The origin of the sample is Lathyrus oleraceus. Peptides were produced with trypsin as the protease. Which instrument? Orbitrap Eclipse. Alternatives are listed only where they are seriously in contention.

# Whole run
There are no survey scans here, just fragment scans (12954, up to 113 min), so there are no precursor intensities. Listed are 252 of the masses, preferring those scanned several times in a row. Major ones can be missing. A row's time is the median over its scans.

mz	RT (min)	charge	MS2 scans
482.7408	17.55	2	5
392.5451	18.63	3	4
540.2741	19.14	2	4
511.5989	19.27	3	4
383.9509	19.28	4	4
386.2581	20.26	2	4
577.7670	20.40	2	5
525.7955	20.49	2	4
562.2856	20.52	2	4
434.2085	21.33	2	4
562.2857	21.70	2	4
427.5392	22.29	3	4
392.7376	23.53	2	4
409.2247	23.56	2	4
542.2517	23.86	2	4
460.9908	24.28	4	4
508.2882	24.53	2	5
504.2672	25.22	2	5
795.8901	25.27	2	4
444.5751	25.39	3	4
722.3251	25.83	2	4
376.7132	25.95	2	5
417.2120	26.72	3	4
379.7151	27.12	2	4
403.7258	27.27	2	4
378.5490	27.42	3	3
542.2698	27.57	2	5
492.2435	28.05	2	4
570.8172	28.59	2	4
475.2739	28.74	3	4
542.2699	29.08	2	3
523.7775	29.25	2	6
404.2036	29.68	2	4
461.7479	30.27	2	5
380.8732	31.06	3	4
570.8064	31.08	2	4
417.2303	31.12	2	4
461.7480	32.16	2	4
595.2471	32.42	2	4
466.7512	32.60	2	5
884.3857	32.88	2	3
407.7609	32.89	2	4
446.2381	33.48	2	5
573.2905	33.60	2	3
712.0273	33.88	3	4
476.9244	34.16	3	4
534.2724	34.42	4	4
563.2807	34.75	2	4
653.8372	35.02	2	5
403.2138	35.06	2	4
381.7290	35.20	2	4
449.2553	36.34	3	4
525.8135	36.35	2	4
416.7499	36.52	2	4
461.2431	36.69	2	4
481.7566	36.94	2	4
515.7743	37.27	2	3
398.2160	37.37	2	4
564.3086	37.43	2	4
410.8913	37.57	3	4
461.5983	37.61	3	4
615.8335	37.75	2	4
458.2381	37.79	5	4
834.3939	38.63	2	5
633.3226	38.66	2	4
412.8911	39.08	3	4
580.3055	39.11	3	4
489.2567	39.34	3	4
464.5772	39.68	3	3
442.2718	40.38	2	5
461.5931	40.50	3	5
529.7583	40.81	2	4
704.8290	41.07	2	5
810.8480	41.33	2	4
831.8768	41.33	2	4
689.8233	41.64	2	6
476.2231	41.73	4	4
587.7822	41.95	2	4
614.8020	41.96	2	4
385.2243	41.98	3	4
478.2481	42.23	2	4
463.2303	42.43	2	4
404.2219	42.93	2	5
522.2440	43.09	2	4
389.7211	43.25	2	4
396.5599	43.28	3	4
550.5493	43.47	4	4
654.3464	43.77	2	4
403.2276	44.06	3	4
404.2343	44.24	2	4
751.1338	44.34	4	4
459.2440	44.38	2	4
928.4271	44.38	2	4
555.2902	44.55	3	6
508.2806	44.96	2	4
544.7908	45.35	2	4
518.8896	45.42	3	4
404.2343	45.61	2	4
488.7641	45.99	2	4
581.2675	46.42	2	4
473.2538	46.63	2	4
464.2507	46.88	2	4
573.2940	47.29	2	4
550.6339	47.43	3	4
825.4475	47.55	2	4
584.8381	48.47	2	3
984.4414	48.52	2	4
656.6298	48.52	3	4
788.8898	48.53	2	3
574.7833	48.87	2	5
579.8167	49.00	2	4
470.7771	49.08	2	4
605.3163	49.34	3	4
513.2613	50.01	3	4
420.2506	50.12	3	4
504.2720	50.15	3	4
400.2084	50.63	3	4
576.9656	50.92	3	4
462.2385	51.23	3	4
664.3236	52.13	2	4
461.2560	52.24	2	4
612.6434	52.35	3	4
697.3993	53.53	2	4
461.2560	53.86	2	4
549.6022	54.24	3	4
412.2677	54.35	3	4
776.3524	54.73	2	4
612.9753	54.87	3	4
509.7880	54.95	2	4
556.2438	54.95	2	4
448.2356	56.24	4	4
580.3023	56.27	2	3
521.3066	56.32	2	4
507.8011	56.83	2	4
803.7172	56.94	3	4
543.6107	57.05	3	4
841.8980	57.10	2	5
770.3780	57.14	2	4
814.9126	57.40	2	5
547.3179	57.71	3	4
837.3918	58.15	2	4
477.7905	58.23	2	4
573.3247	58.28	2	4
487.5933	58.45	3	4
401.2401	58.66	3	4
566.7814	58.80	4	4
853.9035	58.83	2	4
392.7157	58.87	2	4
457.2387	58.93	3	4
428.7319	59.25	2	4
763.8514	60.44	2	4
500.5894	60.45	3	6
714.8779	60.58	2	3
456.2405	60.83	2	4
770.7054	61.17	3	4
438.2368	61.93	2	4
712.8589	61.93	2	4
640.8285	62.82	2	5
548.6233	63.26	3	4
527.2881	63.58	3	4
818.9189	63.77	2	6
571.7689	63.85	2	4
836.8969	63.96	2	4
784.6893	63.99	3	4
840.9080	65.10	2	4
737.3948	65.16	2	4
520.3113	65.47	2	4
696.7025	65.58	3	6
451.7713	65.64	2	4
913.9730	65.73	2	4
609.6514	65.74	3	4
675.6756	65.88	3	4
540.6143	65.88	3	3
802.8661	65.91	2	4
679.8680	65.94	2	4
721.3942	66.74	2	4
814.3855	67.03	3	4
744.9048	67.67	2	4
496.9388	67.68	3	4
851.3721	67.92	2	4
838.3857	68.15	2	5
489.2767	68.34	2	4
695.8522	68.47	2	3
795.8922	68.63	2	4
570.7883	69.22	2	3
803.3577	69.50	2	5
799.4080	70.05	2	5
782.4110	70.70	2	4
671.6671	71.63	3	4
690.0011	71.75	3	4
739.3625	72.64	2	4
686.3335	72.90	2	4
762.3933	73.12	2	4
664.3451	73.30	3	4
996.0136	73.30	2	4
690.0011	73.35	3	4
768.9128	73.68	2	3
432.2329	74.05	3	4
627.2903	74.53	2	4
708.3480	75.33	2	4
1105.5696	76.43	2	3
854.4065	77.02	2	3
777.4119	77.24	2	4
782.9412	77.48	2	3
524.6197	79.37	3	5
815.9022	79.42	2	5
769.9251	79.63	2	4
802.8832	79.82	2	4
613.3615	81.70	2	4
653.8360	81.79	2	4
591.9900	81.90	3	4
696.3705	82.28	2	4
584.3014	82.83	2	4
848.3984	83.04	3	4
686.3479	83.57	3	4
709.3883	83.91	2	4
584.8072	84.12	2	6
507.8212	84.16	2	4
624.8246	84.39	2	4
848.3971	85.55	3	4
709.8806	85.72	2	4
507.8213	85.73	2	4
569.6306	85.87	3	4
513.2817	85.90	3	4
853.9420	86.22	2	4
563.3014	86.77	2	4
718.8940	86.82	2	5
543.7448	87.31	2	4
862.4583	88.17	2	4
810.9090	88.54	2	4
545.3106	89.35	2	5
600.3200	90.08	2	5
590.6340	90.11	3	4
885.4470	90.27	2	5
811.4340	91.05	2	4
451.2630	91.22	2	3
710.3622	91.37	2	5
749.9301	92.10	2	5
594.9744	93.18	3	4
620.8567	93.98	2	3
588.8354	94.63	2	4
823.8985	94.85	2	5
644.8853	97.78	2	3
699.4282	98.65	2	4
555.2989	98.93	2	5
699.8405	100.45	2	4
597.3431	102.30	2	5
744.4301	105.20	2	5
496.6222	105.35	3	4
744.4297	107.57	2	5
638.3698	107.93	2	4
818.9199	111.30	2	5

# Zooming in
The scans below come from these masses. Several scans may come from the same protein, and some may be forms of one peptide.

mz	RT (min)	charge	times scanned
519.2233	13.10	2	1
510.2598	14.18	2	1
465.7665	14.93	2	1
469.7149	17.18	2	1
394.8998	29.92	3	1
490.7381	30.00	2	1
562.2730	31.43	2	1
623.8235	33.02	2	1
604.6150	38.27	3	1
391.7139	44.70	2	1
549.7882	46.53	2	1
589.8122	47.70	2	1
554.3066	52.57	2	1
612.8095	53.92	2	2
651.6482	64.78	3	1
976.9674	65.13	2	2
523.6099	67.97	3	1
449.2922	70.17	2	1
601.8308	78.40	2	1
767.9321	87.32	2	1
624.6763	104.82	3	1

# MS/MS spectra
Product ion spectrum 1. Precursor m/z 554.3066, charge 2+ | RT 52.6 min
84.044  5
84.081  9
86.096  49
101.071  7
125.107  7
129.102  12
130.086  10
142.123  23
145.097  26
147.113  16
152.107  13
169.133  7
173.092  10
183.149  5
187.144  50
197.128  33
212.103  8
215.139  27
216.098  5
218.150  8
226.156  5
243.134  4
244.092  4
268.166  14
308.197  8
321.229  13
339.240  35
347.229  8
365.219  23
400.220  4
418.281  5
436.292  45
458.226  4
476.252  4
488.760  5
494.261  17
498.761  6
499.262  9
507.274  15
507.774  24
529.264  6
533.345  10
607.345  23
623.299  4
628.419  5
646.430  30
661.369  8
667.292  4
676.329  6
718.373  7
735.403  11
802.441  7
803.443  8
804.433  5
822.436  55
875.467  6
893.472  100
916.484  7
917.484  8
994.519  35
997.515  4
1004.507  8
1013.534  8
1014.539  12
Suggested sequence: LTASQLEFAK
Est. probability: 0.99
From: Ftsh-like protease (ftsh11, Q6A167)
Labelled peaks:
84.044  5 [imm(E-18)]
84.081  9 [imm(K-17)]
86.096  49 [imm(L/I)]
101.071  7 [imm(Q)]
125.107  7 [?]
129.102  12 [y1-18]
130.086  10 [y1-17]
142.123  23 [?]
145.097  26 [int. TA-28]
147.113  16 [y1]
152.107  13 [?]
169.133  7 [?]
173.092  10 [int. TA]
183.149  5 [?]
187.144  50 [a2]
197.128  33 [b2-18]
212.103  8 [?]
215.139  27 [b2]
216.098  5 [int. SQ]
218.150  8 [y2]
226.156  5 [?]
243.134  4 [int. LE]
244.092  4 [?]
268.166  14 [b3-18]
308.197  8 [?]
321.229  13 [?]
339.240  35 [?]
347.229  8 [?]
365.219  23 [y3]
400.220  4 [int. ASQL]
418.281  5 [?]
436.292  45 [?]
458.226  4 [int. SQLE]
476.252  4 [y4-18]
488.760  5 [y9-18^2+]
494.261  17 [y4]
498.761  6 [?]
499.262  9 [?]
507.274  15 [?]
507.774  24 [?]
529.264  6 [?]
533.345  10 [?]
607.345  23 [y5]
623.299  4 [?]
628.419  5 [?]
646.430  30 [?]
661.369  8 [?]
667.292  4 [?]
676.329  6 [?]
718.373  7 [y6-17]
735.403  11 [y6]
802.441  7 [?]
803.443  8 [?]
804.433  5 [?]
822.436  55 [y7]
875.467  6 [y8-18]
893.472  100 [y8]
916.484  7 [?]
917.484  8 [?]
994.519  35 [y9]
997.515  4 [?]
1004.507  8 [?]
1013.534  8 [?]
1014.539  12 [?]

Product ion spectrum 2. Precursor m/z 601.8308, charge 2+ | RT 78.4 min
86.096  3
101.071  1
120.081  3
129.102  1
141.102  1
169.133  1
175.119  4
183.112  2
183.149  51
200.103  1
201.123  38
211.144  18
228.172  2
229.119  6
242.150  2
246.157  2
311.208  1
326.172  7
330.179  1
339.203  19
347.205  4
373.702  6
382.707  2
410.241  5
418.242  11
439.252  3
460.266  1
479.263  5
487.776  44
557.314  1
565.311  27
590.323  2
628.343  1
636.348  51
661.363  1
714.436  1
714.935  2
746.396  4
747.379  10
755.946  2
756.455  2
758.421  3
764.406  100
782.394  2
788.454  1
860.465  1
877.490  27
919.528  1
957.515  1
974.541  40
Suggested sequence: DLPIQAFATAR
Est. probability: 0.99
From: Protein translocase subunit SecA (KIW84_052581, A0A9D5AFF7)
Labelled peaks:
86.096  3 [imm(L/I)]
101.071  1 [imm(Q)]
120.081  3 [imm(F)]
129.102  1 [?]
141.102  1 [?]
169.133  1 [?]
175.119  4 [y1]
183.112  2 [?]
183.149  51 [int. LP-28]
200.103  1 [int. QA]
201.123  38 [a2]
211.144  18 [int. LP]
228.172  2 [?]
229.119  6 [b2]
242.150  2 [int. IQ]
246.157  2 [y2]
311.208  1 [?]
326.172  7 [b3]
330.179  1 [y3-17]
339.203  19 [int. PIQ]
347.205  4 [y3]
373.702  6 [y7-18^2+]
382.707  2 [y7^2+]
410.241  5 [int. PIQA]
418.242  11 [y4]
439.252  3 [b4]
460.266  1 [?]
479.263  5 [y9-17^2+]
487.776  44 [y9^2+]
557.314  1 [?]
565.311  27 [y5]
590.323  2 [?]
628.343  1 [int. PIQAFA]
636.348  51 [y6]
661.363  1 [?]
714.436  1 [?]
714.935  2 [?]
746.396  4 [y7-18]
747.379  10 [y7-17]
755.946  2 [?]
756.455  2 [?]
758.421  3 [?]
764.406  100 [y7]
782.394  2 [?]
788.454  1 [?]
860.465  1 [y8-17]
877.490  27 [y8]
919.528  1 [?]
957.515  1 [b9]
974.541  40 [y9]

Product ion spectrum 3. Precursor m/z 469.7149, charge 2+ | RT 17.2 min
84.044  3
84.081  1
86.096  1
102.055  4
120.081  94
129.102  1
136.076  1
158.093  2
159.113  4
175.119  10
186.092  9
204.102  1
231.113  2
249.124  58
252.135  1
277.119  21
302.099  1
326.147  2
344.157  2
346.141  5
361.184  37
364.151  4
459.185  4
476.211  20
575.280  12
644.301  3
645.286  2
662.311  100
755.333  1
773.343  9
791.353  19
Suggested sequence: FESVDGER
Est. probability: 0.99
From: Ftsh-like protease (ftsh11, Q6A167)
Labelled peaks:
84.044  3 [imm(E-18)]
84.081  1 [?]
86.096  1 [?]
102.055  4 [imm(E)]
120.081  94 [imm(F)]
129.102  1 [?]
136.076  1 [?]
158.093  2 [y1-17]
159.113  4 [?]
175.119  10 [y1]
186.092  9 [?]
204.102  1 [?]
231.113  2 [?]
249.124  58 [a2]
252.135  1 [?]
277.119  21 [b2]
302.099  1 [int. DGE]
326.147  2 [?]
344.157  2 [y3-17]
346.141  5 [b3-18]
361.184  37 [y3]
364.151  4 [b3]
459.185  4 [y4-17]
476.211  20 [y4]
575.280  12 [y5]
644.301  3 [y6-18]
645.286  2 [y6-17]
662.311  100 [y6]
755.333  1 [?]
773.343  9 [y7-18]
791.353  19 [y7]

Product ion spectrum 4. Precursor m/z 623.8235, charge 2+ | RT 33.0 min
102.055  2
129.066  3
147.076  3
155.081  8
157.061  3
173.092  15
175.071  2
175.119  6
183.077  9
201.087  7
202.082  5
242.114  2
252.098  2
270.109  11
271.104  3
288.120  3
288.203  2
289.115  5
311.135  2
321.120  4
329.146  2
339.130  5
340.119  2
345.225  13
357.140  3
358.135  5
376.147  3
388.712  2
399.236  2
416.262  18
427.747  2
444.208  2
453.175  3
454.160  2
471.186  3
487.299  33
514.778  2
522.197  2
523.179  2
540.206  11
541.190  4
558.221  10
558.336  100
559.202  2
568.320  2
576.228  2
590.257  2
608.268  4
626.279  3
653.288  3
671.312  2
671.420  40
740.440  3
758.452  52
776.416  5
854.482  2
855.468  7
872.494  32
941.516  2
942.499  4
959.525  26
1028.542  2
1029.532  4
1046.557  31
Suggested sequence: EASSNSIAAAGLR
Est. probability: 0.99
From: DNA gyrase subunit A, chloroplastic/mitochondrial (KIW84_061240, A0A9D4W3W8)
Labelled peaks:
102.055  2 [a1]
129.066  3 [int. AG]
147.076  3 [int. SS-28]
155.081  8 [?]
157.061  3 [int. SS-18]
173.092  15 [a2]
175.071  2 [int. SS]
175.119  6 [y1]
183.077  9 [b2-18]
201.087  7 [b2]
202.082  5 [int. SN]
242.114  2 [?]
252.098  2 [?]
270.109  11 [b3-18]
271.104  3 [int. SSN-18]
288.120  3 [b3]
288.203  2 [y2]
289.115  5 [int. SSN]
311.135  2 [?]
321.120  4 [?]
329.146  2 [?]
339.130  5 [?]
340.119  2 [?]
345.225  13 [y3]
357.140  3 [b4-18]
358.135  5 [?]
376.147  3 [int. SSNS]
388.712  2 [?]
399.236  2 [y4-17]
416.262  18 [y4]
427.747  2 [y9-18^2+]
444.208  2 [?]
453.175  3 [?]
454.160  2 [?]
471.186  3 [b5-18]
487.299  33 [y5]
514.778  2 [y11-18^2+]
522.197  2 [?]
523.179  2 [?]
540.206  11 [?]
541.190  4 [?]
558.221  10 [b6-18]
558.336  100 [y6]
559.202  2 [b6-17]
568.320  2 [?]
576.228  2 [b6]
590.257  2 [?]
608.268  4 [?]
626.279  3 [?]
653.288  3 [?]
671.312  2 [?]
671.420  40 [y7]
740.440  3 [y8-18]
758.452  52 [y8]
776.416  5 [?]
854.482  2 [y9-18]
855.468  7 [y9-17]
872.494  32 [y9]
941.516  2 [y10-18]
942.499  4 [y10-17]
959.525  26 [y10]
1028.542  2 [y11-18]
1029.532  4 [y11-17]
1046.557  31 [y11]

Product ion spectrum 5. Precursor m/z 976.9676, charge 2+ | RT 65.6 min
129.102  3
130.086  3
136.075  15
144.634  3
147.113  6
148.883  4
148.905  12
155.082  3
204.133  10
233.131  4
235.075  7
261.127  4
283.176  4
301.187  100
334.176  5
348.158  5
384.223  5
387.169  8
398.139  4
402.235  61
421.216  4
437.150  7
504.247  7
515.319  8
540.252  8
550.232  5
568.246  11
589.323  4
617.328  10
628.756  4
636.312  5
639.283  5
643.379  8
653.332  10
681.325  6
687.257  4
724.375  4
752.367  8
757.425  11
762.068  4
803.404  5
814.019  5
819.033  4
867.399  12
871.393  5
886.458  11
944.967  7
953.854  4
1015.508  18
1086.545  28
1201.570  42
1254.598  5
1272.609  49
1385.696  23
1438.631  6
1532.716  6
Suggested sequence: IGYSM(+15.99)LADAEENGAITPGK
Est. probability: 0.99
From: Cysteine synthase (KIW84_032860, A0A9D5B2F3)
Labelled peaks:
129.102  3 [y1-18]
130.086  3 [y1-17]
136.075  15 [imm(Y)]
144.634  3 [?]
147.113  6 [y1]
148.883  4 [?]
148.905  12 [?]
155.082  3 [int. PG]
204.133  10 [y2]
233.131  4 [int. M(+15.99)L-28]
235.075  7 [int. SM(+15.99)]
261.127  4 [int. M(+15.99)L]
283.176  4 [y3-18]
301.187  100 [y3]
334.176  5 [b3]
348.158  5 [int. SM(+15.99)L]
384.223  5 [y4-18]
387.169  8 [?]
398.139  4 [int. YSM(+15.99)]
402.235  61 [y4]
421.216  4 [?]
437.150  7 [?]
504.247  7 [b5-64]
515.319  8 [y5]
540.252  8 [a5]
550.232  5 [b5-18]
568.246  11 [b5]
589.323  4 [?]
617.328  10 [b6-64]
628.756  4 [?]
636.312  5 [?]
639.283  5 [?]
643.379  8 [y7]
653.332  10 [a6]
681.325  6 [b6]
687.257  4 [?]
724.375  4 [a7]
752.367  8 [b7]
757.425  11 [y8]
762.068  4 [?]
803.404  5 [?]
814.019  5 [?]
819.033  4 [?]
867.399  12 [b8]
871.393  5 [?]
886.458  11 [y9]
944.967  7 [p-64^2+]
953.854  4 [?]
1015.508  18 [y10]
1086.545  28 [y11]
1201.570  42 [y12]
1254.598  5 [y13-18]
1272.609  49 [y13]
1385.696  23 [y14]
1438.631  6 [b14]
1532.716  6 [y15]

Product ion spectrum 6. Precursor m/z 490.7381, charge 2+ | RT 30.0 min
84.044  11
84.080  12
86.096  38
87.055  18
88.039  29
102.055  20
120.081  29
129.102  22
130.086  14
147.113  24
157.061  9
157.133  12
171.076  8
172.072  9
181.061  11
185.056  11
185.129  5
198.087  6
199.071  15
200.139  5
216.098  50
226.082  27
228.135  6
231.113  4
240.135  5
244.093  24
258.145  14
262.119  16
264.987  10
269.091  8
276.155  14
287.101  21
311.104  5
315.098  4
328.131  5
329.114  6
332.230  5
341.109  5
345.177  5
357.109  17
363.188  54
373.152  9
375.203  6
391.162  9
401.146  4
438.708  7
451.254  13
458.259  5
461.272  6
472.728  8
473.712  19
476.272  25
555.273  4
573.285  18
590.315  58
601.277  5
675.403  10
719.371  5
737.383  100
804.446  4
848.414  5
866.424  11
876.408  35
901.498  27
Suggested sequence: NEFNLSEK
Est. probability: 0.99
From: DNA gyrase subunit A, chloroplastic/mitochondrial (KIW84_061240, A0A9D4W3W8)
Labelled peaks:
84.044  11 [imm(E-18)]
84.080  12 [imm(K-17)]
86.096  38 [imm(L/I)]
87.055  18 [a1]
88.039  29 [?]
102.055  20 [imm(E)]
120.081  29 [imm(F)]
129.102  22 [y1-18]
130.086  14 [y1-17]
147.113  24 [y1]
157.061  9 [?]
157.133  12 [?]
171.076  8 [?]
172.072  9 [?]
181.061  11 [?]
185.056  11 [?]
185.129  5 [?]
198.087  6 [?]
199.071  15 [?]
200.139  5 [int. NL-28]
216.098  50 [a2]
226.082  27 [b2-18]
228.135  6 [int. NL]
231.113  4 [?]
240.135  5 [?]
244.093  24 [b2]
258.145  14 [y2-18]
262.119  16 [int. FN]
264.987  10 [?]
269.091  8 [?]
276.155  14 [y2]
287.101  21 [?]
311.104  5 [?]
315.098  4 [?]
328.131  5 [?]
329.114  6 [?]
332.230  5 [?]
341.109  5 [?]
345.177  5 [y3-18]
357.109  17 [?]
363.188  54 [y3]
373.152  9 [b3-18]
375.203  6 [int. FNL]
391.162  9 [b3]
401.146  4 [?]
438.708  7 [?]
451.254  13 [?]
458.259  5 [y4-18]
461.272  6 [?]
472.728  8 [?]
473.712  19 [?]
476.272  25 [y4]
555.273  4 [?]
573.285  18 [y5-17]
590.315  58 [y5]
601.277  5 [?]
675.403  10 [?]
719.371  5 [y6-18]
737.383  100 [y6]
804.446  4 [?]
848.414  5 [y7-18]
866.424  11 [y7]
876.408  35 [?]
901.498  27 [?]
Looks chimeric with: IANGDVPETIEGKK [z=3] - 185.129: b2 | 332.230: y3 | 461.272: y4 | 675.403: y6 | 804.446: y7 | 901.498: y8

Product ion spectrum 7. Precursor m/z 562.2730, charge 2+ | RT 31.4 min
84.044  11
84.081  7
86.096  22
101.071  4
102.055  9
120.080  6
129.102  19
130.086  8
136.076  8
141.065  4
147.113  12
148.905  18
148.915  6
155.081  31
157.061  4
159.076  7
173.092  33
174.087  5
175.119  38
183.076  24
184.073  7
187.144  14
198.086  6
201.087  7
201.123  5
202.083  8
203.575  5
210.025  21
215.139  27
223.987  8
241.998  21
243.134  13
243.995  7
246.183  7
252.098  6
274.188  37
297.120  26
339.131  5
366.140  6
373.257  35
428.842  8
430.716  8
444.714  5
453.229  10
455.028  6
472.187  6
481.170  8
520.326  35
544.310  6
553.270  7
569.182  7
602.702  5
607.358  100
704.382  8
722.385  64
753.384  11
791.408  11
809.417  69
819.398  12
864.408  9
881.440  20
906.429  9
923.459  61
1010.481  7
Suggested sequence: EANSDSFVVR
Est. probability: 0.99
From: 2-C-methyl-D-erythritol 4-phosphate cytidylyltransferase, chloroplastic (KIW84_040030, A0A9D5AJK4)
Labelled peaks:
84.044  11 [imm(E-18)]
84.081  7 [?]
86.096  22 [?]
101.071  4 [?]
102.055  9 [a1]
120.080  6 [imm(F)]
129.102  19 [?]
130.086  8 [?]
136.076  8 [?]
141.065  4 [?]
147.113  12 [?]
148.905  18 [?]
148.915  6 [?]
155.081  31 [?]
157.061  4 [?]
159.076  7 [?]
173.092  33 [a2]
174.087  5 [int. NS-28]
175.119  38 [y1]
183.076  24 [b2-18]
184.073  7 [int. NS-18]
187.144  14 [?]
198.086  6 [?]
201.087  7 [b2]
201.123  5 [?]
202.083  8 [int. NS]
203.575  5 [?]
210.025  21 [?]
215.139  27 [?]
223.987  8 [?]
241.998  21 [?]
243.134  13 [?]
243.995  7 [?]
246.183  7 [?]
252.098  6 [?]
274.188  37 [y2]
297.120  26 [b3-18]
339.131  5 [?]
366.140  6 [?]
373.257  35 [y3]
428.842  8 [?]
430.716  8 [?]
444.714  5 [?]
453.229  10 [y8-18^2+]
455.028  6 [?]
472.187  6 [?]
481.170  8 [?]
520.326  35 [y4]
544.310  6 [?]
553.270  7 [p-18^2+]
569.182  7 [?]
602.702  5 [?]
607.358  100 [y5]
704.382  8 [?]
722.385  64 [y6]
753.384  11 [?]
791.408  11 [y7-18]
809.417  69 [y7]
819.398  12 [?]
864.408  9 [?]
881.440  20 [?]
906.429  9 [y8-17]
923.459  61 [y8]
1010.481  7 [?]

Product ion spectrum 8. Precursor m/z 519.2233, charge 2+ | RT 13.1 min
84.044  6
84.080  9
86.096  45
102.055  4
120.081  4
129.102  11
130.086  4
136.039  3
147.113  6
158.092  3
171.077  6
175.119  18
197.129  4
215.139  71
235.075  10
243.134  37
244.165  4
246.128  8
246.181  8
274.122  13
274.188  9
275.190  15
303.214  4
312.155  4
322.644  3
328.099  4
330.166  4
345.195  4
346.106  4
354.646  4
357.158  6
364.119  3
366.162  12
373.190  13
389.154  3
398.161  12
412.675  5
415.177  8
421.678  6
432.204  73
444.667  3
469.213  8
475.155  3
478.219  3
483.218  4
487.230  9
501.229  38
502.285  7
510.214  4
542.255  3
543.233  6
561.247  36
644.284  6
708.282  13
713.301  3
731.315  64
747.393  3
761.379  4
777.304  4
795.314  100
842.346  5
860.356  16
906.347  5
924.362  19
Suggested sequence: LESM(+15.99)EPC(+57.02)R
Est. probability: 0.99
From: Cysteine synthase (KIW84_032860, A0A9D5B2F3)
Labelled peaks:
84.044  6 [imm(E-18)]
84.080  9 [?]
86.096  45 [imm(L/I)]
102.055  4 [imm(E)]
120.081  4 [?]
129.102  11 [?]
130.086  4 [?]
136.039  3 [?]
147.113  6 [?]
158.092  3 [y1-17]
171.077  6 [?]
175.119  18 [y1]
197.129  4 [?]
215.139  71 [a2]
235.075  10 [int. SM(+15.99)]
243.134  37 [b2]
244.165  4 [?]
246.128  8 [?]
246.181  8 [?]
274.122  13 [?]
274.188  9 [?]
275.190  15 [?]
303.214  4 [?]
312.155  4 [b3-18]
322.644  3 [y5-64^2+]
328.099  4 [?]
330.166  4 [b3]
345.195  4 [?]
346.106  4 [int. ESM(+15.99)-18]
354.646  4 [y5^2+]
357.158  6 [?]
364.119  3 [int. ESM(+15.99)]
366.162  12 [y6-64^2+]
373.190  13 [?]
389.154  3 [y6-18^2+]
398.161  12 [y6^2+]
412.675  5 [?]
415.177  8 [y3-17]
421.678  6 [?]
432.204  73 [y3]
444.667  3 [?]
469.213  8 [?]
475.155  3 [?]
478.219  3 [?]
483.218  4 [?]
487.230  9 [?]
501.229  38 [?]
502.285  7 [?]
510.214  4 [p-18^2+]
542.255  3 [?]
543.233  6 [y4-18]
561.247  36 [y4]
644.284  6 [y5-64]
708.282  13 [y5]
713.301  3 [?]
731.315  64 [y6-64]
747.393  3 [?]
761.379  4 [?]
777.304  4 [y6-18]
795.314  100 [y6]
842.346  5 [?]
860.356  16 [y7-64]
906.347  5 [y7-18]
924.362  19 [y7]

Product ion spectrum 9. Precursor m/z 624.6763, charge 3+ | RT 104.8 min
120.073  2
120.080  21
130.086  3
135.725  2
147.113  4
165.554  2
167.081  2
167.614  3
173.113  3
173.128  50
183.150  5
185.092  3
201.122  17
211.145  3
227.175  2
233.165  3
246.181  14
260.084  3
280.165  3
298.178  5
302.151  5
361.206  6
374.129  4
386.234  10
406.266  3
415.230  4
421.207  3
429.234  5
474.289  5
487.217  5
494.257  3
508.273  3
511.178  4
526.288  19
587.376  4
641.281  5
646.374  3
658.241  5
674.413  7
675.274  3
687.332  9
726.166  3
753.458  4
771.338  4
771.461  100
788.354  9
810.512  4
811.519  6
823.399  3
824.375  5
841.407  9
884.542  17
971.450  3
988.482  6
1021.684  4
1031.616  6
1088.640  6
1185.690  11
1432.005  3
Suggested sequence: SIISGDNPGFIPSILDVK
Est. probability: 0.99
From: Cysteine synthase (KIW84_032860, A0A9D5B2F3)
Labelled peaks:
120.073  2 [?]
120.080  21 [imm(F)]
130.086  3 [y1-17]
135.725  2 [?]
147.113  4 [y1]
165.554  2 [?]
167.081  2 [int. PS-18]
167.614  3 [?]
173.113  3 [?]
173.128  50 [a2]
183.150  5 [int. IP-28]
185.092  3 [int. PS]
201.122  17 [b2]
211.145  3 [int. IP]
227.175  2 [int. II]
233.165  3 [?]
246.181  14 [y2]
260.084  3 [?]
280.165  3 [int. IPS-18]
298.178  5 [int. IPS]
302.151  5 [int. PGF]
361.206  6 [y3]
374.129  4 [int. SGDN]
386.234  10 [y7^2+]
406.266  3 [?]
415.230  4 [?]
421.207  3 [?]
429.234  5 [int. SILD]
474.289  5 [y4]
487.217  5 [?]
494.257  3 [?]
508.273  3 [?]
511.178  4 [?]
526.288  19 [int. PSILD]
587.376  4 [y5]
641.281  5 [?]
646.374  3 [?]
658.241  5 [?]
674.413  7 [y6]
675.274  3 [?]
687.332  9 [b7]
726.166  3 [?]
753.458  4 [y7-18]
771.338  4 [?]
771.461  100 [y7]
788.354  9 [?]
810.512  4 [?]
811.519  6 [?]
823.399  3 [b9-18]
824.375  5 [b9-17]
841.407  9 [b9]
884.542  17 [y8]
971.450  3 [b10-17]
988.482  6 [b10]
1021.684  4 [?]
1031.616  6 [y9]
1088.640  6 [y10]
1185.690  11 [y11]
1432.005  3 [?]

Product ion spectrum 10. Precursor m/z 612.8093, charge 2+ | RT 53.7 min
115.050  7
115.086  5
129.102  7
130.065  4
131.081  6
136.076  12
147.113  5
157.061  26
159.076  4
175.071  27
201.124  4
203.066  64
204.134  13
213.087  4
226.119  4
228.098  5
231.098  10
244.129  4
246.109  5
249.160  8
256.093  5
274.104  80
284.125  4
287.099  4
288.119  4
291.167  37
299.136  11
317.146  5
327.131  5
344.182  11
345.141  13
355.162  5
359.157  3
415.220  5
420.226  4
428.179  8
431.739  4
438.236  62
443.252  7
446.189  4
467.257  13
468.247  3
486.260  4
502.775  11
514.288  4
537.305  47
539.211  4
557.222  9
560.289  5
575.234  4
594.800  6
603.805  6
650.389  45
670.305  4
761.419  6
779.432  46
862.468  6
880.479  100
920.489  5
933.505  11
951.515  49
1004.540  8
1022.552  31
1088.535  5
Suggested sequence: SDAATEIVFSGK
Est. probability: 0.99
From: Rieske domain-containing protein (KIW84_025467, A0A9D5BDL3)
Labelled peaks:
115.050  7 [?]
115.086  5 [?]
129.102  7 [y1-18]
130.065  4 [?]
131.081  6 [?]
136.076  12 [?]
147.113  5 [y1]
157.061  26 [?]
159.076  4 [?]
175.071  27 [a2]
201.124  4 [?]
203.066  64 [b2]
204.134  13 [y2]
213.087  4 [int. TE-18]
226.119  4 [int. AAT-18]
228.098  5 [?]
231.098  10 [int. TE]
244.129  4 [int. AAT]
246.109  5 [a3]
249.160  8 [?]
256.093  5 [b3-18]
274.104  80 [b3]
284.125  4 [?]
287.099  4 [?]
288.119  4 [?]
291.167  37 [y3]
299.136  11 [?]
317.146  5 [a4]
327.131  5 [b4-18]
344.182  11 [int. TEI]
345.141  13 [b4]
355.162  5 [?]
359.157  3 [int. DAAT]
415.220  5 [int. ATEI]
420.226  4 [y4-18]
428.179  8 [b5-18]
431.739  4 [y8-18^2+]
438.236  62 [y4]
443.252  7 [int. TEIV]
446.189  4 [b5]
467.257  13 [y9-18^2+]
468.247  3 [?]
486.260  4 [?]
502.775  11 [y10-18^2+]
514.288  4 [?]
537.305  47 [y5]
539.211  4 [?]
557.222  9 [b6-18]
560.289  5 [y11-18^2+]
575.234  4 [b6]
594.800  6 [?]
603.805  6 [p-18^2+]
650.389  45 [y6]
670.305  4 [b7-18]
761.419  6 [y7-18]
779.432  46 [y7]
862.468  6 [y8-18]
880.479  100 [y8]
920.489  5 [?]
933.505  11 [y9-18]
951.515  49 [y9]
1004.540  8 [y10-18]
1022.552  31 [y10]
1088.535  5 [?]

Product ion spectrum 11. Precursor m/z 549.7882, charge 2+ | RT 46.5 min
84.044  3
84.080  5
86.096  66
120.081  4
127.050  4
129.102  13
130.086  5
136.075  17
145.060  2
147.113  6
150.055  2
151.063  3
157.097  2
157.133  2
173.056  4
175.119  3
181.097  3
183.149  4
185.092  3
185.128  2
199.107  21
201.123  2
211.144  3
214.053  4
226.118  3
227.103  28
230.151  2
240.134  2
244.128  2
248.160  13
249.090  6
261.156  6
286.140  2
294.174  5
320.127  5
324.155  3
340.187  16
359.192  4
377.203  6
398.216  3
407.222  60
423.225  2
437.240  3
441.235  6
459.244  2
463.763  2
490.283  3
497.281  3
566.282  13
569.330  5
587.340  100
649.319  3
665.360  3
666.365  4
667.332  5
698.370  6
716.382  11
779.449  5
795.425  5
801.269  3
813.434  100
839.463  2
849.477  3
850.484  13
Suggested sequence: GDIPEPLETK
Est. probability: 0.99
From: Protein PLASTID TRANSCRIPTIONALLY ACTIVE 10 (KIW84_054056, A0A9D5AHM6)
Labelled peaks:
84.044  3 [imm(E-18)]
84.080  5 [imm(K-17)]
86.096  66 [imm(L/I)]
120.081  4 [?]
127.050  4 [?]
129.102  13 [y1-18]
130.086  5 [y1-17]
136.075  17 [?]
145.060  2 [a2]
147.113  6 [y1]
150.055  2 [?]
151.063  3 [?]
157.097  2 [?]
157.133  2 [?]
173.056  4 [b2]
175.119  3 [?]
181.097  3 [?]
183.149  4 [int. IP-28]
185.092  3 [?]
185.128  2 [?]
199.107  21 [int. PE-28]
201.123  2 [?]
211.144  3 [int. IP]
214.053  4 [?]
226.118  3 [?]
227.103  28 [int. PE]
230.151  2 [y2-18]
240.134  2 [?]
244.128  2 [?]
248.160  13 [y2]
249.090  6 [?]
261.156  6 [?]
286.140  2 [b3]
294.174  5 [y5^2+]
320.127  5 [?]
324.155  3 [int. PEP]
340.187  16 [int. IPE]
359.192  4 [y3-18]
377.203  6 [y3]
398.216  3 [y7-18^2+]
407.222  60 [y7^2+]
423.225  2 [?]
437.240  3 [int. IPEP]
441.235  6 [int. PLET]
459.244  2 [?]
463.763  2 [y8^2+]
490.283  3 [y4]
497.281  3 [?]
566.282  13 [int. PEPLE]
569.330  5 [y5-18]
587.340  100 [y5]
649.319  3 [?]
665.360  3 [?]
666.365  4 [?]
667.332  5 [int. PEPLET]
698.370  6 [y6-18]
716.382  11 [y6]
779.449  5 [?]
795.425  5 [y7-18]
801.269  3 [?]
813.434  100 [y7]
839.463  2 [?]
849.477  3 [?]
850.484  13 [?]

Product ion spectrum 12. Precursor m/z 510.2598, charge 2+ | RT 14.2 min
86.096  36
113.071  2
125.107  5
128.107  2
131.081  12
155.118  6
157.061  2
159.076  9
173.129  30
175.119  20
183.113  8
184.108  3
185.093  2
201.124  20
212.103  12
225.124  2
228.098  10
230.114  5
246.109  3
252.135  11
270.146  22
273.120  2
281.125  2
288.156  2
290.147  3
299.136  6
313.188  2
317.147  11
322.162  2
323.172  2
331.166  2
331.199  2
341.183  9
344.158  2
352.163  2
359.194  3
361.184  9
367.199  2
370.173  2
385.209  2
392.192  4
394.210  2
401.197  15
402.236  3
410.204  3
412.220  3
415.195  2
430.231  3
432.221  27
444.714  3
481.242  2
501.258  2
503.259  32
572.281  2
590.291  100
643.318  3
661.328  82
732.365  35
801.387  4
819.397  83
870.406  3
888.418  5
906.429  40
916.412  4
Suggested sequence: LSSAASAAADR
Est. probability: 0.99
From: Uncharacterized protein (KIW84_074711, A0A9D4VRY9)
Labelled peaks:
86.096  36 [imm(L/I)]
113.071  2 [?]
125.107  5 [?]
128.107  2 [?]
131.081  12 [int. SA-28]
155.118  6 [?]
157.061  2 [?]
159.076  9 [int. SA]
173.129  30 [a2]
175.119  20 [y1]
183.113  8 [b2-18]
184.108  3 [?]
185.093  2 [?]
201.124  20 [b2]
212.103  12 [int. SAA-18]
225.124  2 [?]
228.098  10 [int. SSA-18]
230.114  5 [int. SAA]
246.109  3 [int. SSA]
252.135  11 [y5^2+]
270.146  22 [b3-18]
273.120  2 [y2-17]
281.125  2 [?]
288.156  2 [b3]
290.147  3 [y2]
299.136  6 [?]
313.188  2 [?]
317.147  11 [int. SSAA]
322.162  2 [y7-18^2+]
323.172  2 [?]
331.166  2 [y7^2+]
331.199  2 [a4]
341.183  9 [b4-18]
344.158  2 [y3-17]
352.163  2 [?]
359.194  3 [b4]
361.184  9 [y3]
367.199  2 [?]
370.173  2 [?]
385.209  2 [?]
392.192  4 [?]
394.210  2 [?]
401.197  15 [y9-18^2+]
402.236  3 [a5]
410.204  3 [y9^2+]
412.220  3 [b5-18]
415.195  2 [y4-17]
430.231  3 [b5]
432.221  27 [y4]
444.714  3 [y10-18^2+]
481.242  2 [?]
501.258  2 [p-18^2+]
503.259  32 [y5]
572.281  2 [y6-18]
590.291  100 [y6]
643.318  3 [y7-18]
661.328  82 [y7]
732.365  35 [y8]
801.387  4 [y9-18]
819.397  83 [y9]
870.406  3 [?]
888.418  5 [y10-18]
906.429  40 [y10]
916.412  4 [?]

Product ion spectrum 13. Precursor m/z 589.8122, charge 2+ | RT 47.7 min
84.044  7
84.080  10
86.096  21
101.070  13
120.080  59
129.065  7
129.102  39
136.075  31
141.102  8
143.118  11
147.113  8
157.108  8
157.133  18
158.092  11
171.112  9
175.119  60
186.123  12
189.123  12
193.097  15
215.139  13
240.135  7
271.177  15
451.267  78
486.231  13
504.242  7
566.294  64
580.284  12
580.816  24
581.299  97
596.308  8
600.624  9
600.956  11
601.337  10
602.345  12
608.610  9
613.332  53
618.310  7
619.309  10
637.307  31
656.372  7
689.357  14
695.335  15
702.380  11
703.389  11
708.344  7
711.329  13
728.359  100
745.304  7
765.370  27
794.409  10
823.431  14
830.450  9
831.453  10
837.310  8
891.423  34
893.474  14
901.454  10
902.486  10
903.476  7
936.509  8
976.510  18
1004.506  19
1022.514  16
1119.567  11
Suggested sequence: REVLDDYLR
Est. probability: 0.99
From: Geranylgeranyl diphosphate reductase, chloroplastic (KIW84_041657, A0A9D4XD85)
Labelled peaks:
84.044  7 [imm(E-18)]
84.080  10 [?]
86.096  21 [imm(L/I)]
101.070  13 [?]
120.080  59 [?]
129.065  7 [?]
129.102  39 [?]
136.075  31 [imm(Y)]
141.102  8 [?]
143.118  11 [?]
147.113  8 [?]
157.108  8 [y1-18]
157.133  18 [?]
158.092  11 [y1-17]
171.112  9 [?]
175.119  60 [y1]
186.123  12 [?]
189.123  12 [?]
193.097  15 [?]
215.139  13 [?]
240.135  7 [?]
271.177  15 [y2-17]
451.267  78 [y3]
486.231  13 [?]
504.242  7 [?]
566.294  64 [y4]
580.284  12 [?]
580.816  24 [?]
581.299  97 [p-17^2+]
596.308  8 [b5-17]
600.624  9 [?]
600.956  11 [?]
601.337  10 [?]
602.345  12 [?]
608.610  9 [?]
613.332  53 [b5]
618.310  7 [?]
619.309  10 [?]
637.307  31 [?]
656.372  7 [?]
689.357  14 [?]
695.335  15 [?]
702.380  11 [?]
703.389  11 [?]
708.344  7 [?]
711.329  13 [b6-17]
728.359  100 [b6]
745.304  7 [?]
765.370  27 [?]
794.409  10 [y6]
823.431  14 [?]
830.450  9 [?]
831.453  10 [?]
837.310  8 [?]
891.423  34 [b7]
893.474  14 [y7]
901.454  10 [?]
902.486  10 [?]
903.476  7 [?]
936.509  8 [?]
976.510  18 [a8]
1004.506  19 [b8]
1022.514  16 [y8]
1119.567  11 [?]

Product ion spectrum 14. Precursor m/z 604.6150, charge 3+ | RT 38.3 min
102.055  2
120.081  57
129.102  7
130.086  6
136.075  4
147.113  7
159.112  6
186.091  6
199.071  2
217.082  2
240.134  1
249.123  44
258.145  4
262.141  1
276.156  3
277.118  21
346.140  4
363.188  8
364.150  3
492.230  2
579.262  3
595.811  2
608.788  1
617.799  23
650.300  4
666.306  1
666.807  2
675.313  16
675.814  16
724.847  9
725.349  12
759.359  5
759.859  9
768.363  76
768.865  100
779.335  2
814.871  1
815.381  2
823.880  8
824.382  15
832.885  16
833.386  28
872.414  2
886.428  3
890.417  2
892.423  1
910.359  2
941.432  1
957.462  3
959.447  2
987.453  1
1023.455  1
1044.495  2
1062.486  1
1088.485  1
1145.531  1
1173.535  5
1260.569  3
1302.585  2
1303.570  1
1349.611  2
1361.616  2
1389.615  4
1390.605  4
Relative to scan 3, this peptide measures about 873.41 Da heavier. The peaks in common include that scan's b2 and b3. Shifted by that mass: that scan's y4 to 1349.611 (y12 here).
Suggested sequence: FESVDGERLEASESEK
Est. probability: 0.99
From: Ftsh-like protease (ftsh11, Q6A167)
Labelled peaks:
102.055  2 [imm(E)]
120.081  57 [imm(F)]
129.102  7 [y1-18]
130.086  6 [y1-17]
136.075  4 [?]
147.113  7 [y1]
159.112  6 [?]
186.091  6 [?]
199.071  2 [int. ES-18]
217.082  2 [int. ES]
240.134  1 [?]
249.123  44 [a2]
258.145  4 [y2-18]
262.141  1 [?]
276.156  3 [y2]
277.118  21 [b2]
346.140  4 [b3-18]
363.188  8 [y3]
364.150  3 [b3]
492.230  2 [y4]
579.262  3 [y5]
595.811  2 [?]
608.788  1 [?]
617.799  23 [y11^2+]
650.300  4 [y6]
666.306  1 [y12-18^2+]
666.807  2 [y12-18^2+ isotope]
675.313  16 [y12^2+]
675.814  16 [y12^2+ isotope]
724.847  9 [y13^2+]
725.349  12 [y13^2+ isotope]
759.359  5 [y14-18^2+]
759.859  9 [y14-18^2+ isotope]
768.363  76 [y14^2+]
768.865  100 [y14^2+ isotope]
779.335  2 [y7]
814.871  1 [?]
815.381  2 [?]
823.880  8 [y15-18^2+]
824.382  15 [y15-18^2+ isotope]
832.885  16 [y15^2+]
833.386  28 [y15^2+ isotope]
872.414  2 [?]
886.428  3 [?]
890.417  2 [?]
892.423  1 [y8]
910.359  2 [?]
941.432  1 [?]
957.462  3 [?]
959.447  2 [?]
987.453  1 [?]
1023.455  1 [?]
1044.495  2 [?]
1062.486  1 [?]
1088.485  1 [?]
1145.531  1 [?]
1173.535  5 [?]
1260.569  3 [?]
1302.585  2 [b12-18]
1303.570  1 [b12-17]
1349.611  2 [y12]
1361.616  2 [?]
1389.615  4 [?]
1390.605  4 [?]

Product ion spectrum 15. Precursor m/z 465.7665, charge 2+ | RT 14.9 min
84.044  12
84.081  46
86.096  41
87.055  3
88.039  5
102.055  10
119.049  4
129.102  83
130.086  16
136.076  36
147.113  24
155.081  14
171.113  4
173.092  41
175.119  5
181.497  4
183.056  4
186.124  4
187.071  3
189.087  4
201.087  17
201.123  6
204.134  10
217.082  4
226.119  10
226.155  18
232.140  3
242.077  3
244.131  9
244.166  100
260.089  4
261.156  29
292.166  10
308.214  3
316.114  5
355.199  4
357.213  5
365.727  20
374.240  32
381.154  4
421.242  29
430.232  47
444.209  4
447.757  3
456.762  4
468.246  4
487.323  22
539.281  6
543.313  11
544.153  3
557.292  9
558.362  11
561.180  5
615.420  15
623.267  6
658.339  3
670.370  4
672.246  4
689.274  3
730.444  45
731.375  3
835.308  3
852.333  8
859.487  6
Suggested sequence: AEDKILGGK
Est. probability: 0.99
From: Geranylgeranyl diphosphate reductase, chloroplastic (KIW84_041657, A0A9D4XD85)
Labelled peaks:
84.044  12 [imm(E-18)]
84.081  46 [imm(K-17)]
86.096  41 [imm(L/I)]
87.055  3 [?]
88.039  5 [imm(D)]
102.055  10 [imm(E)]
119.049  4 [?]
129.102  83 [y1-18]
130.086  16 [y1-17]
136.076  36 [?]
147.113  24 [y1]
155.081  14 [?]
171.113  4 [int. LG]
173.092  41 [a2]
175.119  5 [?]
181.497  4 [?]
183.056  4 [?]
186.124  4 [y2-18]
187.071  3 [?]
189.087  4 [?]
201.087  17 [b2]
201.123  6 [?]
204.134  10 [y2]
217.082  4 [?]
226.119  10 [?]
226.155  18 [?]
232.140  3 [?]
242.077  3 [?]
244.131  9 [y3-17]
244.166  100 [y5^2+]
260.089  4 [?]
261.156  29 [y3]
292.166  10 [?]
308.214  3 [y6^2+]
316.114  5 [b3]
355.199  4 [b7-18^2+]
357.213  5 [y4-17]
365.727  20 [y7^2+]
374.240  32 [y4]
381.154  4 [?]
421.242  29 [y8-18^2+]
430.232  47 [?]
444.209  4 [b4]
447.757  3 [?]
456.762  4 [p-18^2+]
468.246  4 [?]
487.323  22 [y5]
539.281  6 [b5-18]
543.313  11 [?]
544.153  3 [?]
557.292  9 [b5]
558.362  11 [?]
561.180  5 [?]
615.420  15 [y6]
623.267  6 [?]
658.339  3 [?]
670.370  4 [?]
672.246  4 [?]
689.274  3 [?]
730.444  45 [y7]
731.375  3 [?]
835.308  3 [?]
852.333  8 [?]
859.487  6 [y8]

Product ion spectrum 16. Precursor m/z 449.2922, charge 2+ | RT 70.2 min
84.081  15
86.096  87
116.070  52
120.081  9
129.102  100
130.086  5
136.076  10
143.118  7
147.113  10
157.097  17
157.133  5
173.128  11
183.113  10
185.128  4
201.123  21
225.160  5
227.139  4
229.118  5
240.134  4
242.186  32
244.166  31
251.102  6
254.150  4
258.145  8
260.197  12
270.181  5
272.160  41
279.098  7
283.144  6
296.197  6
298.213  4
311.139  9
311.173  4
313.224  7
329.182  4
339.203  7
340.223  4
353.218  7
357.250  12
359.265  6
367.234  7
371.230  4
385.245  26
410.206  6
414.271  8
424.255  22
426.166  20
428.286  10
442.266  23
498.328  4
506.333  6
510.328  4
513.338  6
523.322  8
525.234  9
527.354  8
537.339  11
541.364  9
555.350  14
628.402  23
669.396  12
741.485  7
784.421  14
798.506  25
Suggested sequence: VGLSLALKP
Est. probability: 0.99
From: Mitochondrial porin (KIW84_011940, A0A9D5BGC6)
Labelled peaks:
84.081  15 [imm(K-17)]
86.096  87 [imm(L/I)]
116.070  52 [y1]
120.081  9 [?]
129.102  100 [a2]
130.086  5 [?]
136.076  10 [?]
143.118  7 [?]
147.113  10 [?]
157.097  17 [b2]
157.133  5 [int. LA-28]
173.128  11 [int. LS-28]
183.113  10 [int. LS-18]
185.128  4 [int. LA]
201.123  21 [int. LS]
225.160  5 [?]
227.139  4 [y2-17]
229.118  5 [?]
240.134  4 [int. GLS-18]
242.186  32 [a3]
244.166  31 [y2]
251.102  6 [?]
254.150  4 [int. SLA-18]
258.145  8 [int. GLS]
260.197  12 [?]
270.181  5 [b3]
272.160  41 [int. SLA]
279.098  7 [?]
283.144  6 [?]
296.197  6 [?]
298.213  4 [int. LAL]
311.139  9 [?]
311.173  4 [?]
313.224  7 [int. ALK]
329.182  4 [?]
339.203  7 [b4-18]
340.223  4 [y3-17]
353.218  7 [?]
357.250  12 [y3]
359.265  6 [?]
367.234  7 [?]
371.230  4 [int. GLSL]
385.245  26 [int. LSLA]
410.206  6 [?]
414.271  8 [?]
424.255  22 [?]
426.166  20 [?]
428.286  10 [y4]
442.266  23 [?]
498.328  4 [?]
506.333  6 [?]
510.328  4 [?]
513.338  6 [?]
523.322  8 [b6-18]
525.234  9 [?]
527.354  8 [?]
537.339  11 [?]
541.364  9 [?]
555.350  14 [?]
628.402  23 [y6]
669.396  12 [?]
741.485  7 [y7]
784.421  14 [?]
798.506  25 [y8]

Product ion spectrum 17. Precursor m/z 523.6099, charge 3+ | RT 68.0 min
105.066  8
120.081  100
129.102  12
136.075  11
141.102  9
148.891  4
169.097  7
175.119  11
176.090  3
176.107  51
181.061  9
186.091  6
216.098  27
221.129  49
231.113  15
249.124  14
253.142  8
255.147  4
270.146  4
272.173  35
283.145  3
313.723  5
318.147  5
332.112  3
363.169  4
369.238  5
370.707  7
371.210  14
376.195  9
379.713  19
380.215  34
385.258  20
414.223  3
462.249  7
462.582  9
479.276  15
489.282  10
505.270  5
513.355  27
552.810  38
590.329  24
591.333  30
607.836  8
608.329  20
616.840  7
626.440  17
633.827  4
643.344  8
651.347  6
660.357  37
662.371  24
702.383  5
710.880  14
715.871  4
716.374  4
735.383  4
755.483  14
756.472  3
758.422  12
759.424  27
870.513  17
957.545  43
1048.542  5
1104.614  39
Suggested sequence: unidentified

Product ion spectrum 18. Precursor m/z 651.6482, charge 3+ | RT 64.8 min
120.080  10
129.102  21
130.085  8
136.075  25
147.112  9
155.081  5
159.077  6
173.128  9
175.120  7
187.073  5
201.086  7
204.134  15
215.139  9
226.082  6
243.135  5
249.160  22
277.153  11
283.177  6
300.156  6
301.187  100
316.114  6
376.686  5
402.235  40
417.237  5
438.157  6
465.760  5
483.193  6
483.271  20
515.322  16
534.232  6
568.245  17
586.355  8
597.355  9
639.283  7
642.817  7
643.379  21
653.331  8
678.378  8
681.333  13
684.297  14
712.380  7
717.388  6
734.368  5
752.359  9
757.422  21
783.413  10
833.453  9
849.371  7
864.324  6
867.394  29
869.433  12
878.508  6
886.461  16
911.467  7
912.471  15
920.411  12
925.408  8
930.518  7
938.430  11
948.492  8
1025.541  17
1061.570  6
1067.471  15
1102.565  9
Same neutral mass as scan 5, in a different charge state. The peaks in common include scan 5's y1, y2, y3, y4, y5, y7, y8 and y9.
Suggested sequence: IGYSM(+15.99)LADAEENGAITPGK
Est. probability: 0.99
From: Cysteine synthase (KIW84_032860, A0A9D5B2F3)
Labelled peaks:
120.080  10 [?]
129.102  21 [y1-18]
130.085  8 [y1-17]
136.075  25 [imm(Y)]
147.112  9 [y1]
155.081  5 [int. PG]
159.077  6 [int. AD-28]
173.128  9 [?]
175.120  7 [?]
187.073  5 [int. AD]
201.086  7 [int. AE]
204.134  15 [y2]
215.139  9 [int. IT]
226.082  6 [?]
243.135  5 [?]
249.160  22 [y5-18^2+]
277.153  11 [?]
283.177  6 [y3-18]
300.156  6 [int. LAD]
301.187  100 [y3]
316.114  6 [int. DAE]
376.686  5 [?]
402.235  40 [y4]
417.237  5 [?]
438.157  6 [?]
465.760  5 [?]
483.193  6 [?]
483.271  20 [?]
515.322  16 [y5]
534.232  6 [?]
568.245  17 [b5]
586.355  8 [y6]
597.355  9 [?]
639.283  7 [?]
642.817  7 [?]
643.379  21 [y7]
653.331  8 [a6]
678.378  8 [?]
681.333  13 [b6]
684.297  14 [?]
712.380  7 [?]
717.388  6 [?]
734.368  5 [?]
752.359  9 [b7]
757.422  21 [y8]
783.413  10 [?]
833.453  9 [?]
849.371  7 [b8-18]
864.324  6 [?]
867.394  29 [b8]
869.433  12 [y9-17]
878.508  6 [?]
886.461  16 [y9]
911.467  7 [?]
912.471  15 [?]
920.411  12 [?]
925.408  8 [?]
930.518  7 [?]
938.430  11 [b9]
948.492  8 [?]
1025.541  17 [?]
1061.570  6 [?]
1067.471  15 [b10]
1102.565  9 [?]

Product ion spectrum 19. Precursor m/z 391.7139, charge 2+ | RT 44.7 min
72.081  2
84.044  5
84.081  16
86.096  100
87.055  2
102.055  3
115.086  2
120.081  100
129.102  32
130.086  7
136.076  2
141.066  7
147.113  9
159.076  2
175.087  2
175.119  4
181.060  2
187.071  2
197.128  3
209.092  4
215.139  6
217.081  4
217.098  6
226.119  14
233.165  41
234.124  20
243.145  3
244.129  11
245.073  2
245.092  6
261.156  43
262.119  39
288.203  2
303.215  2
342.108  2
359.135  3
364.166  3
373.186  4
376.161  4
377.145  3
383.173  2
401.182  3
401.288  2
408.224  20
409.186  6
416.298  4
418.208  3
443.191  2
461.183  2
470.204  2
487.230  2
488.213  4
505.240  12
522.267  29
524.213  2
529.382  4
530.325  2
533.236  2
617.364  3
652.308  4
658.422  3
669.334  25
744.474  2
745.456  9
Suggested sequence: AVFGFNK
Est. probability: 0.80
From: Major facilitator superfamily (MFS) profile domain-containing protein (KIW84_064824, A0A9D4WCP6), if the peptide is right
Labelled peaks:
72.081  2 [imm(V)]
84.044  5 [?]
84.081  16 [imm(K-17)]
86.096  100 [?]
87.055  2 [imm(N)]
102.055  3 [?]
115.086  2 [?]
120.081  100 [imm(F)]
129.102  32 [y1-18]
130.086  7 [y1-17]
136.076  2 [?]
141.066  7 [?]
147.113  9 [y1]
159.076  2 [?]
175.087  2 [?]
175.119  4 [?]
181.060  2 [?]
187.071  2 [?]
197.128  3 [?]
209.092  4 [?]
215.139  6 [?]
217.081  4 [?]
217.098  6 [?]
226.119  14 [?]
233.165  41 [?]
234.124  20 [?]
243.145  3 [y2-18]
244.129  11 [y2-17]
245.073  2 [?]
245.092  6 [?]
261.156  43 [y2]
262.119  39 [?]
288.203  2 [?]
303.215  2 [?]
342.108  2 [?]
359.135  3 [?]
364.166  3 [?]
373.186  4 [?]
376.161  4 [?]
377.145  3 [?]
383.173  2 [?]
401.182  3 [?]
401.288  2 [?]
408.224  20 [y3]
409.186  6 [?]
416.298  4 [?]
418.208  3 [?]
443.191  2 [?]
461.183  2 [?]
470.204  2 [?]
487.230  2 [?]
488.213  4 [?]
505.240  12 [?]
522.267  29 [b5]
524.213  2 [?]
529.382  4 [?]
530.325  2 [?]
533.236  2 [?]
617.364  3 [?]
652.308  4 [?]
658.422  3 [?]
669.334  25 [?]
744.474  2 [?]
745.456  9 [?]

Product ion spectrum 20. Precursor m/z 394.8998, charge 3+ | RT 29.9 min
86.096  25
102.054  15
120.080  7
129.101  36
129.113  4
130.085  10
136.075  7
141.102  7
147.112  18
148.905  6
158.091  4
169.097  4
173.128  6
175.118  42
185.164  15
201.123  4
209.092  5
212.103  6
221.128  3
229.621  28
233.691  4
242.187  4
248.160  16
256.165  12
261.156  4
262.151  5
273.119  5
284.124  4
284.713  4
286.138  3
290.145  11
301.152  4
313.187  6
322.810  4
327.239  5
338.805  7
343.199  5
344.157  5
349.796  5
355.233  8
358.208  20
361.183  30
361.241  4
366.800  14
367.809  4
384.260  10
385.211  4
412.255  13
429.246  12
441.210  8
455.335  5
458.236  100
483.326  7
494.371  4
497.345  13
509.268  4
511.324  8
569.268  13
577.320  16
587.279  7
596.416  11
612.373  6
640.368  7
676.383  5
Suggested sequence: IKVVGVEPADR
Est. probability: 0.99
From: Cysteine synthase (KIW84_032860, A0A9D5B2F3)
Labelled peaks:
86.096  25 [imm(L/I)]
102.054  15 [imm(E)]
120.080  7 [?]
129.101  36 [?]
129.113  4 [imm(R)]
130.085  10 [?]
136.075  7 [?]
141.102  7 [int. PA-28]
147.112  18 [?]
148.905  6 [?]
158.091  4 [y1-17]
169.097  4 [int. PA]
173.128  6 [?]
175.118  42 [y1]
185.164  15 [?]
201.123  4 [?]
209.092  5 [?]
212.103  6 [?]
221.128  3 [?]
229.621  28 [y4^2+]
233.691  4 [?]
242.187  4 [b2]
248.160  16 [?]
256.165  12 [int. VVG]
261.156  4 [?]
262.151  5 [?]
273.119  5 [y2-17]
284.124  4 [int. PAD]
284.713  4 [?]
286.138  3 [int. GVE]
290.145  11 [y2]
301.152  4 [?]
313.187  6 [?]
322.810  4 [?]
327.239  5 [int. KVV]
338.805  7 [?]
343.199  5 [?]
344.157  5 [y3-17]
349.796  5 [?]
355.233  8 [int. VVGV]
358.208  20 [?]
361.183  30 [y3]
361.241  4 [?]
366.800  14 [?]
367.809  4 [?]
384.260  10 [int. KVVG]
385.211  4 [int. VGVE]
412.255  13 [?]
429.246  12 [?]
441.210  8 [y4-17]
455.335  5 [?]
458.236  100 [y4]
483.326  7 [?]
494.371  4 [?]
497.345  13 [b5]
509.268  4 [?]
511.324  8 [?]
569.268  13 [y5-18]
577.320  16 [?]
587.279  7 [y5]
596.416  11 [b6]
612.373  6 [?]
640.368  7 [?]
676.383  5 [?]
Looks chimeric with: KVDPSLIAPNK [z=3] - 147.112: y1 | 261.156: y2 | 343.199: b3 | 358.208: y3 | 429.246: y4 | 640.368: b6

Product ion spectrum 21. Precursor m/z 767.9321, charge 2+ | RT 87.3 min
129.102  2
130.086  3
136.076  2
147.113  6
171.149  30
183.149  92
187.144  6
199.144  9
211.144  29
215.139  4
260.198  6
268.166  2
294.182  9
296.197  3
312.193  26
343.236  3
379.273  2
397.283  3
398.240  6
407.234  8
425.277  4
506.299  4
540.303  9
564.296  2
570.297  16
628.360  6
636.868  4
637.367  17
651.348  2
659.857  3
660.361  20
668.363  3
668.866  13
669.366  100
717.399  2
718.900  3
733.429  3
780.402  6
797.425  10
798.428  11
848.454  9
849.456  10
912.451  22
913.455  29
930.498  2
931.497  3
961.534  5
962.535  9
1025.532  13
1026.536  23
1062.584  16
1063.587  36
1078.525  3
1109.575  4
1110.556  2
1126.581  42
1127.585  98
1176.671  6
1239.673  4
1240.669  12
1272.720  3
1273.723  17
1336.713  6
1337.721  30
Suggested sequence: VVPITLDQVYM(+15.99)LK
Est. probability: 0.99
From: Protein TIC 22, chloroplastic (TIC22, Q9ZST9)
Labelled peaks:
129.102  2 [y1-18]
130.086  3 [y1-17]
136.076  2 [imm(Y)]
147.113  6 [y1]
171.149  30 [a2]
183.149  92 [?]
187.144  6 [?]
199.144  9 [b2]
211.144  29 [?]
215.139  4 [?]
260.198  6 [y2]
268.166  2 [?]
294.182  9 [int. PIT-18]
296.197  3 [b3]
312.193  26 [int. PIT]
343.236  3 [y3-64]
379.273  2 [?]
397.283  3 [?]
398.240  6 [?]
407.234  8 [y3]
425.277  4 [int. PITL]
506.299  4 [y4-64]
540.303  9 [int. PITLD]
564.296  2 [?]
570.297  16 [y4]
628.360  6 [?]
636.868  4 [y11-64^2+]
637.367  17 [?]
651.348  2 [?]
659.857  3 [y11-18^2+]
660.361  20 [y11-17^2+]
668.363  3 [int. PITLDQ]
668.866  13 [y11^2+]
669.366  100 [y5]
717.399  2 [?]
718.900  3 [?]
733.429  3 [y6-64]
780.402  6 [y6-17]
797.425  10 [y6]
798.428  11 [?]
848.454  9 [y7-64]
849.456  10 [?]
912.451  22 [y7]
913.455  29 [?]
930.498  2 [?]
931.497  3 [?]
961.534  5 [y8-64]
962.535  9 [?]
1025.532  13 [y8]
1026.536  23 [?]
1062.584  16 [y9-64]
1063.587  36 [?]
1078.525  3 [?]
1109.575  4 [?]
1110.556  2 [?]
1126.581  42 [y9]
1127.585  98 [?]
1176.671  6 [?]
1239.673  4 [y10]
1240.669  12 [?]
1272.720  3 [y11-64]
1273.723  17 [?]
1336.713  6 [y11]
1337.721  30 [?]

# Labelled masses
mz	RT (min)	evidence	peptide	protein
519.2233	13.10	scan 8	LESM(+15.99)EPC(+57.02)R	Cysteine synthase (A0A9D5B2F3)
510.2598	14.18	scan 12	LSSAASAAADR	Uncharacterized protein (A0A9D4VRY9)
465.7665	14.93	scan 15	AEDKILGGK	Geranylgeranyl diphosphate reductase, chloroplastic (A0A9D4XD85)
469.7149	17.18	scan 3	FESVDGER	ftsh11
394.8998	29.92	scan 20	IKVVGVEPADR	Cysteine synthase (A0A9D5B2F3)
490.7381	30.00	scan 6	NEFNLSEK	DNA gyrase subunit A, chloroplastic/mitochondrial (A0A9D4W3W8)
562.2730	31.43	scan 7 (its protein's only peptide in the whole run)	EANSDSFVVR	2-C-methyl-D-erythritol 4-phosphate cytidylyltransferase, chloroplastic (A0A9D5AJK4) (rests on one peptide)
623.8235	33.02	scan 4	EASSNSIAAAGLR	DNA gyrase subunit A, chloroplastic/mitochondrial (A0A9D4W3W8)
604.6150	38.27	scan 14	FESVDGERLEASESEK	ftsh11
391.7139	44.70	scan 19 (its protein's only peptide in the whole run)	AVFGFNK (uncertain)	Major facilitator superfamily (MFS) profile domain-containing protein (A0A9D4WCP6), if the peptide is right (rests on one peptide)
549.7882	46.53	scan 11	GDIPEPLETK	Protein PLASTID TRANSCRIPTIONALLY ACTIVE 10 (A0A9D5AHM6)
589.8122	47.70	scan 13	REVLDDYLR	Geranylgeranyl diphosphate reductase, chloroplastic (A0A9D4XD85)
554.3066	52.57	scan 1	LTASQLEFAK	ftsh11
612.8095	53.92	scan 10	SDAATEIVFSGK	Rieske domain-containing protein (A0A9D5BDL3)
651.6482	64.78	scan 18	IGYSM(+15.99)LADAEENGAITPGK	Cysteine synthase (A0A9D5B2F3)
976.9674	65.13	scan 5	IGYSM(+15.99)LADAEENGAITPGK	Cysteine synthase (A0A9D5B2F3)
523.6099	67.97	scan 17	unknown	-
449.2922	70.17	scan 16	VGLSLALKP	Mitochondrial porin (A0A9D5BGC6)
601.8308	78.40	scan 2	DLPIQAFATAR	Protein translocase subunit SecA (A0A9D5AFF7)
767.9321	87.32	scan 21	VVPITLDQVYM(+15.99)LK	TIC22
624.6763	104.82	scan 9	SIISGDNPGFIPSILDVK	Cysteine synthase (A0A9D5B2F3)

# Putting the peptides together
- Scans 1, 3 and 14: 3 peptides of Ftsh-like protease (ftsh11, Q6A167). These scans cover residues 97-112 and 564-573 of its 786 residues.
- Scans 4 and 6: 2 peptides of DNA gyrase subunit A, chloroplastic/mitochondrial (KIW84_061240, A0A9D4W3W8). These scans cover residues 491-511 of its 942 residues.
- Scans 5, 8, 9, 18 and 20: 4 peptides of Cysteine synthase (KIW84_032860, A0A9D5B2F3). These scans cover residues 104-111, 117-135 and 268-296 of its 376 residues.
- Scans 13 and 15: 2 peptides of Geranylgeranyl diphosphate reductase, chloroplastic (KIW84_041657, A0A9D4XD85). These scans cover residues 142-150 and 293-301 of its 462 residues.